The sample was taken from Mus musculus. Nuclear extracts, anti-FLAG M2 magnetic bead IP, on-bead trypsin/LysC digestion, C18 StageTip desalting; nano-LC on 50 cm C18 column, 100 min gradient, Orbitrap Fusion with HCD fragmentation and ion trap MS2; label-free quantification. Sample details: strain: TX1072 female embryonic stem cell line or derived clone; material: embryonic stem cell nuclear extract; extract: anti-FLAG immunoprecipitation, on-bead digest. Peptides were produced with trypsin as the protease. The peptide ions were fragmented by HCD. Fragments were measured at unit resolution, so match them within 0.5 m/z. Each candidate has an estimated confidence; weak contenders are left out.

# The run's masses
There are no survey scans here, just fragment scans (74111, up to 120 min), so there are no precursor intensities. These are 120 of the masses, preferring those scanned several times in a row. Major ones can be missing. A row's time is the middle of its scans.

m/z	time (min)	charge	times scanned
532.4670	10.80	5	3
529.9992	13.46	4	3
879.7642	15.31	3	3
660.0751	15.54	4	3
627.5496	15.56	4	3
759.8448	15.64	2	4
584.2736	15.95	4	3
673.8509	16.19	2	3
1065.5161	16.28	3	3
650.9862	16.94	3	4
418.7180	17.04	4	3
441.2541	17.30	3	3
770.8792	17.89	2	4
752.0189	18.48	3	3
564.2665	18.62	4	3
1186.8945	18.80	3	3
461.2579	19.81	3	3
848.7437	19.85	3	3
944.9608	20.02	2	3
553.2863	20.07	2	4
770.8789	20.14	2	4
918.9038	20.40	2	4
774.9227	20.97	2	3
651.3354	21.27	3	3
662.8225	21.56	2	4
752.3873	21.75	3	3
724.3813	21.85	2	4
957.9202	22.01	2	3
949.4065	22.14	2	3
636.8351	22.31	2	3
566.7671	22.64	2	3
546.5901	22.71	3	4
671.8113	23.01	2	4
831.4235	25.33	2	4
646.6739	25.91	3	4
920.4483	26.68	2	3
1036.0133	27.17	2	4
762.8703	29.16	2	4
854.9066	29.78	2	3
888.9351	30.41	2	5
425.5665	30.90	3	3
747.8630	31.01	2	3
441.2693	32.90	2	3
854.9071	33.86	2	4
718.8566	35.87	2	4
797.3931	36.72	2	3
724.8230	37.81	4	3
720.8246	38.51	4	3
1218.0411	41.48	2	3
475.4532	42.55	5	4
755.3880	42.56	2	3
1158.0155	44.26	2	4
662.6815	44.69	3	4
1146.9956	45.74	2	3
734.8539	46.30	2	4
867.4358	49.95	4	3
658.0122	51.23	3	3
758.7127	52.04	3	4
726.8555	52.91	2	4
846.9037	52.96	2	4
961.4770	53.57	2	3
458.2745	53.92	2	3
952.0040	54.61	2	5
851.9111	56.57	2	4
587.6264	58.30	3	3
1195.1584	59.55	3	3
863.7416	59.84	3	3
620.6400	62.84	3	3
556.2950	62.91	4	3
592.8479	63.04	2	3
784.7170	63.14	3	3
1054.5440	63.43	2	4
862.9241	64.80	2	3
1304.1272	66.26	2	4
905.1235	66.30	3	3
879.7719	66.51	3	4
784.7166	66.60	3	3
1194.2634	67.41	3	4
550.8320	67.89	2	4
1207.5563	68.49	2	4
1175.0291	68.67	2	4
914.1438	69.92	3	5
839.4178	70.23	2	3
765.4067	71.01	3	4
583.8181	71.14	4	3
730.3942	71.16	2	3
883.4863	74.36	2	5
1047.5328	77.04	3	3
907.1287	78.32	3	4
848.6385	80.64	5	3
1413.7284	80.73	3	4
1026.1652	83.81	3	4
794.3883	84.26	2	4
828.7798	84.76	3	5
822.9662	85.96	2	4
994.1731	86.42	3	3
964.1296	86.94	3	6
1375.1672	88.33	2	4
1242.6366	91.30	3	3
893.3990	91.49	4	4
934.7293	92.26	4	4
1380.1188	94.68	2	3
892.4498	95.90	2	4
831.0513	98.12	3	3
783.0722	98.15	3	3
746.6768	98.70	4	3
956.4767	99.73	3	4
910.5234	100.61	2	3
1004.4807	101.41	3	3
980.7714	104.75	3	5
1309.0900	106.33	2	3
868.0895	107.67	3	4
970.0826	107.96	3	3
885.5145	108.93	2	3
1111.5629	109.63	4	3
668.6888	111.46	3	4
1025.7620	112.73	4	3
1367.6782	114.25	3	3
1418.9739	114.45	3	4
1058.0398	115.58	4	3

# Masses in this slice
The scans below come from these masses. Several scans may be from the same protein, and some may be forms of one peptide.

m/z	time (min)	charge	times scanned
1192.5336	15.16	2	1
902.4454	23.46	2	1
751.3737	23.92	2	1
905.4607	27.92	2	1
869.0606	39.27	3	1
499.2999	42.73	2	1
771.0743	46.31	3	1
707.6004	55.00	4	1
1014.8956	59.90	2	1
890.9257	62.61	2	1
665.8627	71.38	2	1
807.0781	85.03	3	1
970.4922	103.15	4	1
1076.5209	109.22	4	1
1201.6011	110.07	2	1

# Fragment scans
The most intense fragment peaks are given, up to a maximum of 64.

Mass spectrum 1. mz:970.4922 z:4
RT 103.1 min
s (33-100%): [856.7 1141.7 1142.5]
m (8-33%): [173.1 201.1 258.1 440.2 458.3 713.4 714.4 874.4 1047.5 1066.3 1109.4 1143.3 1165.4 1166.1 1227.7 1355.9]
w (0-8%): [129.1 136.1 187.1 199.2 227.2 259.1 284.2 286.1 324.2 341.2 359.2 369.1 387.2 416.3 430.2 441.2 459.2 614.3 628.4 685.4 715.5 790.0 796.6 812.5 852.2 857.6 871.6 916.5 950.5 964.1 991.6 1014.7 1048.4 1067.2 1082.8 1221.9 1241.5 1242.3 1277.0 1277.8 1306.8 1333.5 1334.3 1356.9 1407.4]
Assignment: TVGEAPEGPASAFLADTTHTSLYLAGTALSHVPSLPSGR, 90%
Protein: Peroxisomal ATPase PEX6 (Pex6, Q99LC9)
Fragment matches: 1141.7: y_34+++; 1066.3: y_32+++; 713.4: y_7; 1165.4: y_35+++; 173.1: a_2; 258.1: b_3; 201.1: b_2; 714.4: y_7 isotope; 458.3: b_5; 440.2: b_5-H2O; 430.2: a_5; 387.2: b_4; 812.5: y_8; 1082.8: y_21++; 416.3: y_4; 369.1: b_4-H2O; 136.1: imm Y; 359.2: a_4; 441.2: b_5-H2O isotope; 459.2: b_5 isotope

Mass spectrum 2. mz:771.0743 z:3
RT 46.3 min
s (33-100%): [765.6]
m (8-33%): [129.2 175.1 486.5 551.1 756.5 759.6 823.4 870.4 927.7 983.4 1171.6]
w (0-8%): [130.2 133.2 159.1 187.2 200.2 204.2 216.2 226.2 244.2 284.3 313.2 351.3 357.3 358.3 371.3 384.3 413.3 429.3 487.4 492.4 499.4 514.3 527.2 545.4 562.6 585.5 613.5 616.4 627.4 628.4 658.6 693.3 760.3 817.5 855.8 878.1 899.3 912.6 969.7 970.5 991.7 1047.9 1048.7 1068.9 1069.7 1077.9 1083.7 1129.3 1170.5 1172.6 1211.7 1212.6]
Assignment: QALQGEREGLEETLRNLQAR, 99%
Protein: Neurofilament light polypeptide (Nefl, P08551)
Fragment matches: 551.1: y_9++; 870.4: y_7; 486.5: y_8++; 175.1: y_1; 627.4: b_6; 313.2: b_3; 912.6: b_8; 200.2: b_2; 1211.7: b_11; 1212.6: b_11 isotope

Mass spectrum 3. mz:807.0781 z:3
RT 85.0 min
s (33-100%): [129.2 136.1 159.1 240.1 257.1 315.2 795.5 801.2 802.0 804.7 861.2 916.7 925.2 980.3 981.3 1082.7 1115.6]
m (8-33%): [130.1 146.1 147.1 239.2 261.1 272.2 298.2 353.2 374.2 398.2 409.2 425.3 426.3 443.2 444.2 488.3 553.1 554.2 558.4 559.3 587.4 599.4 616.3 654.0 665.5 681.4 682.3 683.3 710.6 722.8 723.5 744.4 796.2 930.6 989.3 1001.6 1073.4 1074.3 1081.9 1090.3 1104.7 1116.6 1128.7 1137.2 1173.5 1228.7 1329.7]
Assignment: QQWQQLYDTLNAWKQNLNK, 99%
Protein: Eukaryotic translation initiation factor 3 subunit M (Eif3m, Q99JX4)
Fragment matches: 801.2: precursor-H2O+++; 159.1: imm W; 861.2: y_14++; 925.2: y_15++; 804.7: y_13++; 129.2: y_1-H2O or b_2++; 257.1: b_2; 240.1: b_2-NH3; 795.5: b_6-NH3 or y_13-H2O++; 136.1: imm Y; 1115.6: y_9; 930.6: y_7; 1081.9: y_17++; 665.5: y_11++; 443.2: b_3; 989.3: y_16++; 722.8: y_12++; 261.1: y_2; 616.3: y_5; 744.4: y_6; 239.2: b_2-H2O; 1001.6: y_8; 1116.6: y_9 isotope; 682.3: b_5-NH3; 558.4: y_9++; 1073.4: b_8-NH3 or y_17-H2O++; 554.2: b_4-NH3; 587.4: b_9-H2O++; 488.3: y_4; 425.3: b_3-H2O; 599.4: y_5-NH3; 681.4: b_5-H2O; 1329.7: y_11; 444.2: b_3 isotope; 1137.2: b_18++ or y_18-H2O++; 1228.7: y_10; 374.2: y_3

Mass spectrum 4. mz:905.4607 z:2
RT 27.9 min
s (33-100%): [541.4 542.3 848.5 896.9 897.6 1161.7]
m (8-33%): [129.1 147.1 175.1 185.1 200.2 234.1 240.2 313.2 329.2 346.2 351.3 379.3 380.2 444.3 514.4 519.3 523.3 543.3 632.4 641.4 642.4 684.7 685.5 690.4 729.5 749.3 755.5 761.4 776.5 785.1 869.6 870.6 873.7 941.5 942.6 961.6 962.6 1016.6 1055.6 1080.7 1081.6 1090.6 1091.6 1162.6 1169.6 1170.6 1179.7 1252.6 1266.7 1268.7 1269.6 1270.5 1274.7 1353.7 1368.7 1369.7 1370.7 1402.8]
Assignment: GALHYVNNPDSTPPLSK, 99%
Protein: Synapse defective 1, Rho GTPase, homolog 2 (C. elegans) (Syde2, E9PUP1)
Fragment matches: 541.4: y_5; 896.9: precursor-H2O++; 129.1: b_2; 1269.6: b_12; 869.6: b_8; 785.1: y_14++; 379.3: b_4; 1169.6: y_11; 1268.7: y_12; 941.5: y_9; 351.3: a_4; 514.4: a_5; 641.4: b_6; 1270.5: b_12 isotope; 755.5: b_7; 942.6: y_9 isotope; 1252.6: b_12-NH3; 642.4: y_6; 234.1: y_2; 444.3: y_4; 729.5: y_7; 1081.6: b_10; 1170.6: y_11 isotope; 1055.6: y_10; 147.1: y_1; 380.2: b_4 isotope

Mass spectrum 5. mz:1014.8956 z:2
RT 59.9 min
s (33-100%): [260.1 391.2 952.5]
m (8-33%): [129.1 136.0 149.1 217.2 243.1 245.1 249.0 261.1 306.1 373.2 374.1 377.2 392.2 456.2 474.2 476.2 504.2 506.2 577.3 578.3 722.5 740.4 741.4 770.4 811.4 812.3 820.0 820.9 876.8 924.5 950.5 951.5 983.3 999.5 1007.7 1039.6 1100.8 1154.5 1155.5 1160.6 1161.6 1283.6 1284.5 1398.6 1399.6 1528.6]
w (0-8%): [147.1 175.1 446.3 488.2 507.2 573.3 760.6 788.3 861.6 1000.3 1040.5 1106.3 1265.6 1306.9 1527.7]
Assignment: no peptide assigned

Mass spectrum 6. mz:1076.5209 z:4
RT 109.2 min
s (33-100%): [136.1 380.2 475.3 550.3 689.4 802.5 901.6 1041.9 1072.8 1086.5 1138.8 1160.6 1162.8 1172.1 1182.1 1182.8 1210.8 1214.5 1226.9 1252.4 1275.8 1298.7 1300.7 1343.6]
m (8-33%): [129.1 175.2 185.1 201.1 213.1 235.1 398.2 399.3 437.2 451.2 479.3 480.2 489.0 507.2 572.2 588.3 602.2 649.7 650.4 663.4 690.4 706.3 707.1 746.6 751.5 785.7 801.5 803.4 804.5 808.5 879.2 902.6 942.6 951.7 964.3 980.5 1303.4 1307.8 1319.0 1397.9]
Assignment: unidentified

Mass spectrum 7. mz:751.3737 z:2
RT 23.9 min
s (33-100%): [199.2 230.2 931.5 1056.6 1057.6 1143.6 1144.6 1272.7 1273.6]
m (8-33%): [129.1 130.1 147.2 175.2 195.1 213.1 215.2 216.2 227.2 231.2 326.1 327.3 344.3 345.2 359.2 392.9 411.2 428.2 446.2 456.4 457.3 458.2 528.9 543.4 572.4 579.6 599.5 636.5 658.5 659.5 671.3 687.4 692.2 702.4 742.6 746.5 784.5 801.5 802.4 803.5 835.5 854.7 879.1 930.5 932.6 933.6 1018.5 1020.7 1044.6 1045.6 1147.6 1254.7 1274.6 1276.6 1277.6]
Assignment: TQESPTAEDSPVLK, 99%
Protein: Synapse defective 1, Rho GTPase, homolog 2 (C. elegans) (Syde2, E9PUP1)
Fragment matches: 230.2: b_2; 1056.6: y_10; 1057.6: y_10 isotope; 1272.7: y_12; 1143.6: y_11; 1273.6: y_12 isotope; 1144.6: y_11 isotope; 359.2: b_3; 129.1: y_1-H2O; 742.6: precursor-H2O++; 528.9: y_10++; 456.4: y_4; 213.1: b_2-NH3; 543.4: y_5; 147.2: y_1; 446.2: b_4; 658.5: y_6; 428.2: b_4-H2O; 1254.7: y_12-H2O; 572.4: y_11++

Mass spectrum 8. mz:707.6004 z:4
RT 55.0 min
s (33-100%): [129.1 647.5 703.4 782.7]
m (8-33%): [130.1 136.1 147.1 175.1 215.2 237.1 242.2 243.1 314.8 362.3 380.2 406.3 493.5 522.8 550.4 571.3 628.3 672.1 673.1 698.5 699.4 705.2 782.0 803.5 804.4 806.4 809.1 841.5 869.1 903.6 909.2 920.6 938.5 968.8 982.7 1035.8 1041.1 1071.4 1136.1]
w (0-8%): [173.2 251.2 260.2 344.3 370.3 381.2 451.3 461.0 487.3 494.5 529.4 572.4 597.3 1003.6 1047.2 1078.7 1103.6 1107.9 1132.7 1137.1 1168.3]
Assignment: ELHIEILSSPHYSANGNYDHVLYR, 98%
Protein: Peroxisomal ATPase PEX6 (Pex6, Q99LC9)
Fragment matches: 703.4: precursor-H2O++++; 698.5: y_18+++; 705.2: y_12++; 903.6: y_15++; 215.2: a_2; 136.1: imm Y; 1071.4: b_19++; 380.2: b_3; 243.1: b_2; 175.1: y_1; 550.4: y_4; 362.3: b_3-H2O; 493.5: b_4; 1047.2: y_18++; 344.3: y_5++; 1168.3: y_20++; 451.3: y_3; 1103.6: y_19++

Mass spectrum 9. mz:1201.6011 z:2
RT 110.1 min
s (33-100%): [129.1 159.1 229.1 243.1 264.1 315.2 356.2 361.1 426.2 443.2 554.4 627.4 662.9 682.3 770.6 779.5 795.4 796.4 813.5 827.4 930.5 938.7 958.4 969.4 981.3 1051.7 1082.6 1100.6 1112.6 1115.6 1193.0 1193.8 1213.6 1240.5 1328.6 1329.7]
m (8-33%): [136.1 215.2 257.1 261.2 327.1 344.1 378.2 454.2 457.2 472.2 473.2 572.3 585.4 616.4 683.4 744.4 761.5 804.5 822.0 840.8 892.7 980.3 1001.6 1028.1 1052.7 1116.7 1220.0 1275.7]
Relative to scan 3, this peptide measures about 17.02 Da lighter. The peaks in common include scan 3's y_2, y_5, y_6, y_7, y_8, y_9, y_11 and y_13++. Shifted by that mass: scan 3's b_3 to 426.2.
Assignment: [-17.0265]-QQWQQLYDTLNAWKQNLNK, 99%
Protein: Eukaryotic translation initiation factor 3 subunit M (Eif3m, Q99JX4)
Fragment matches: 682.3: b_5; 795.4: b_6; 426.2: b_3; 129.1: y_1-H2O; 796.4: b_6 isotope; 159.1: imm W; 554.4: b_4; 1115.6: y_9; 958.4: b_7; 1193.0: precursor-H2O++; 1329.7: y_11; 356.2: y_3-H2O; 930.5: y_7; 1116.7: y_9 isotope; 744.4: y_6; 616.4: y_5; 804.5: y_13++; 683.4: b_5 isotope; 1001.6: y_8; 261.2: y_2; 136.1: imm Y

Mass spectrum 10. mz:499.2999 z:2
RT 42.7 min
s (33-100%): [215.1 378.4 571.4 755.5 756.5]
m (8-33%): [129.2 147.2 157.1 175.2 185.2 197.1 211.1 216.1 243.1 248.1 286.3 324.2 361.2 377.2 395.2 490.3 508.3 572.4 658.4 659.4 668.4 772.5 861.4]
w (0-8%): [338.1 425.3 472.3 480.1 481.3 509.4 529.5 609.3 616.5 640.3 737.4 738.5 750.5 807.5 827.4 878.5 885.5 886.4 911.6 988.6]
Assignment: ELPSPLITK, 99%
Protein: Synapse defective 1, Rho GTPase, homolog 2 (C. elegans) (Syde2, E9PUP1)
Fragment matches: 378.4: y_7++; 215.1: a_2; 755.5: y_7; 571.4: y_5; 756.5: y_7 isotope; 658.4: y_6; 572.4: y_5 isotope; 129.2: y_1-H2O; 659.4: y_6 isotope; 147.2: y_1; 286.3: y_5++; 243.1: b_2; 248.1: y_2; 490.3: precursor-H2O++; 361.2: y_3; 737.4: y_7-H2O; 750.5: b_7

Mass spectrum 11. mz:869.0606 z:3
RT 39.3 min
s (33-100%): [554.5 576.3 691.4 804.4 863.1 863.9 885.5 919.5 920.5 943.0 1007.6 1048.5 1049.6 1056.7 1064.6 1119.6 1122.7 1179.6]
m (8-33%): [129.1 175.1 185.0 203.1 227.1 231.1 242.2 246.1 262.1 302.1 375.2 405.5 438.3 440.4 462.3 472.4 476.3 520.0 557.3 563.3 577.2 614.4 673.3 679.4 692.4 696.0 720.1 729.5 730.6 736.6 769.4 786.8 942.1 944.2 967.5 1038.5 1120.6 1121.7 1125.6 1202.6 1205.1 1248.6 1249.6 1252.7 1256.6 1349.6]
Assignment: LQQHQNMSASMTEAEDLDGGSLSR, 99%
Protein: Exocyst complex component 1 (Exoc1, Q3U1G4)
Fragment matches: 919.5: y_9; 1048.5: y_10; 691.4: y_7; 576.3: y_6; 1119.6: y_11; 863.1: precursor-H2O+++; 804.4: y_8; 1049.6: y_10 isotope; 920.5: y_9 isotope; 563.3: b_10++; 1038.5: b_9; 577.2: y_6 isotope; 1248.6: y_12; 1120.6: y_11 isotope; 1349.6: y_13; 1125.6: b_10; 520.0: b_9++; 967.5: b_8; 673.3: y_7-H2O; 175.1: y_1; 679.4: b_12++; 692.4: y_7 isotope; 242.2: b_2; 1256.6: b_11; 375.2: y_3 or b_6++; 262.1: y_2; 462.3: y_4; 1249.6: y_12 isotope

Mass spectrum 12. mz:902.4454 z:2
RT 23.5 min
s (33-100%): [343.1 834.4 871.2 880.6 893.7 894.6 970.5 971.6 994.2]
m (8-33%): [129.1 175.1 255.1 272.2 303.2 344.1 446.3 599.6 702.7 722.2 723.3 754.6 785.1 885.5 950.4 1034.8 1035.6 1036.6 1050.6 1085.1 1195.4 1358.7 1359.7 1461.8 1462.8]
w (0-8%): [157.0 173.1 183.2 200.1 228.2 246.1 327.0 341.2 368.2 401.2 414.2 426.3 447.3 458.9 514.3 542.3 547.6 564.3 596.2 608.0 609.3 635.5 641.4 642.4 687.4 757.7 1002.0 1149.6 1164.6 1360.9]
Assignment: RADANLLTDTGTESSPR, 99%
Protein: Exosome complex component RRP46 (Exosc5, Q9CRA8)
Fragment matches: 893.7: precursor-H2O++; 834.4: y_8; 970.5: b_9; 343.1: b_3; 971.6: b_9 isotope; 446.3: y_4; 255.1: y_2-NH3; 175.1: y_1; 129.1: a_1; 1050.6: y_10; 1358.7: b_13; 1359.7: b_13 isotope; 1461.8: y_14; 754.6: b_7; 272.2: y_2; 447.3: y_4 isotope; 641.4: b_6; 228.2: b_2; 414.2: b_4; 200.1: a_2; 341.2: y_3-H2O

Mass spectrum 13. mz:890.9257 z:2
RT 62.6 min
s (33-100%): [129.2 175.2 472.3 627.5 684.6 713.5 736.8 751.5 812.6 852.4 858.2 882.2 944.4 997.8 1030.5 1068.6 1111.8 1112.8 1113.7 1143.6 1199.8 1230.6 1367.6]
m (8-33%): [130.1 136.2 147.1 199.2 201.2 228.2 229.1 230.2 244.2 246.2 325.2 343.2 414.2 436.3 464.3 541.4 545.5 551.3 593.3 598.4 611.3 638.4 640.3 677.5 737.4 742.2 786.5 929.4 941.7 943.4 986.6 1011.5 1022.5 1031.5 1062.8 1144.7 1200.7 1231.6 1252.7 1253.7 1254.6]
Assignment: [+42.0106]-ATQAHSLSYAGCNFLR, 90%
Protein: RNA 3'-terminal phosphate cyclase-like protein (Rcl1, Q9JJT0)
Fragment matches: 882.2: precursor-H2O++; 1230.6: y_11; 175.2: y_1; 684.6: y_12++; 1030.5: y_9; 472.3: y_8++; 1143.6: y_10; 751.5: b_7; 1367.6: y_12; 943.4: y_8; 1231.6: y_11 isotope; 551.3: b_5; 136.2: imm Y; 1031.5: y_9 isotope; 414.2: b_4; 638.4: b_6; 343.2: b_3; 1144.7: y_10 isotope; 325.2: b_3-H2O

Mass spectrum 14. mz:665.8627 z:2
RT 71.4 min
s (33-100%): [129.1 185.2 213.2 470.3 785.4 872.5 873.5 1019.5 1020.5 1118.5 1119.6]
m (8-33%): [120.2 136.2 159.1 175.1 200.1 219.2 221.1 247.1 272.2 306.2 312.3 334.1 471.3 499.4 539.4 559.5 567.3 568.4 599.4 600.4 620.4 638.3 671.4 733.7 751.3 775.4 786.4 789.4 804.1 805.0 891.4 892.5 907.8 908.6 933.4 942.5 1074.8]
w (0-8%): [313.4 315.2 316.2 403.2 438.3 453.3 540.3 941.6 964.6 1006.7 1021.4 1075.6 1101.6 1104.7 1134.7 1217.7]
Assignment: LVVFSWEPTPR, 99%
Protein: Synapse defective 1, Rho GTPase, homolog 2 (C. elegans) (Syde2, E9PUP1)
Fragment matches: 213.2: b_2; 185.2: a_2; 1019.5: y_8; 872.5: y_7; 1118.5: y_9; 470.3: y_4; 1020.5: y_8 isotope; 1119.6: y_9 isotope; 785.4: y_6; 873.5: y_7 isotope; 312.3: b_3; 599.4: y_5; 159.1: imm W; 786.4: y_6 isotope; 272.2: y_2; 175.1: y_1; 471.3: y_4 isotope; 120.2: imm F; 600.4: y_5 isotope; 453.3: y_4-NH3; 941.6: b_8-NH3; 1217.7: y_10; 1101.6: y_9-NH3

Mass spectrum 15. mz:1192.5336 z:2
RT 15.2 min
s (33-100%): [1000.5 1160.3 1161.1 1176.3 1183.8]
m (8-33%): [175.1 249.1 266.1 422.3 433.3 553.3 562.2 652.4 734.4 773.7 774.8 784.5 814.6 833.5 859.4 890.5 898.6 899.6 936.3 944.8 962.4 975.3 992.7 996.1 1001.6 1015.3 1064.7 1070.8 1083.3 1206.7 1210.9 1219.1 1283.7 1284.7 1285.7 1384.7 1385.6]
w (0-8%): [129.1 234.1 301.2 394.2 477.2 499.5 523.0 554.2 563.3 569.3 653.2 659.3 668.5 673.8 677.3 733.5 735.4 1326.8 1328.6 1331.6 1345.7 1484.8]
Assignment: HQGVMVGM[+15.9949]GQKDCYVGDEAQSK picked at isotope +1, 65%; alternatively HQGVM[+15.9949]VGMGQKDCYVGDEAQSK picked at isotope +1, 35%
Same sequence; the site is what is uncertain.
Protein: Beta-actin-like protein 2 (Actbl2, Q8BFZ3)
Fragment matches under the best match: 734.4: y_7; 562.2: y_5; 266.1: b_2; 422.3: b_4; 833.5: y_8; 433.3: y_4; 652.4: b_6; 249.1: b_2-NH3; 553.3: b_5; 563.3: y_5 isotope; 129.1: y_1-H2O; 677.3: y_6; 735.4: y_7 isotope; 659.3: y_6-H2O; 234.1: y_2; 394.2: a_4

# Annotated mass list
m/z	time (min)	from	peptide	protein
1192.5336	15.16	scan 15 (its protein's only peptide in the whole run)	HQGVMVGM[+15.9949]GQKDCYVGDEAQSK picked at isotope +1 (site uncertain)	Actbl2 (rests on one peptide)
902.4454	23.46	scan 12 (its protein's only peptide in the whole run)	RADANLLTDTGTESSPR	Exosc5 (rests on one peptide)
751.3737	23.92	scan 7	TQESPTAEDSPVLK	Syde2
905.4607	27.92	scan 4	GALHYVNNPDSTPPLSK	Syde2
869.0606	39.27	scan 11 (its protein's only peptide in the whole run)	LQQHQNMSASMTEAEDLDGGSLSR	Exoc1 (rests on one peptide)
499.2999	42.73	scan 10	ELPSPLITK	Syde2
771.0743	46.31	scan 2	QALQGEREGLEETLRNLQAR	Nefl
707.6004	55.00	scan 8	ELHIEILSSPHYSANGNYDHVLYR	Pex6
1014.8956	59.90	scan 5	no label	-
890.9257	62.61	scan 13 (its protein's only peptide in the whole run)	[+42.0106]-ATQAHSLSYAGCNFLR	Rcl1 (rests on one peptide)
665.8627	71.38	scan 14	LVVFSWEPTPR	Syde2
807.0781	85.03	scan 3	QQWQQLYDTLNAWKQNLNK	Eif3m
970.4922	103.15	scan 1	TVGEAPEGPASAFLADTTHTSLYLAGTALSHVPSLPSGR	Pex6
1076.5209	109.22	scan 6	no label	-
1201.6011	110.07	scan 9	[-17.0265]-QQWQQLYDTLNAWKQNLNK	Eif3m

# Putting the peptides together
- Scans 1 and 8: 2 peptides of Peroxisomal ATPase PEX6 (Pex6, Q99LC9). These scans cover residues 321-344 and 389-427 of its 981 residues.
- Scans 4, 7, 10 and 14: 4 peptides of Synapse defective 1, Rho GTPase, homolog 2 (C. elegans) (Syde2, E9PUP1). These scans cover residues 588-601, 672-688, 865-875 and 1020-1028 of its 1314 residues.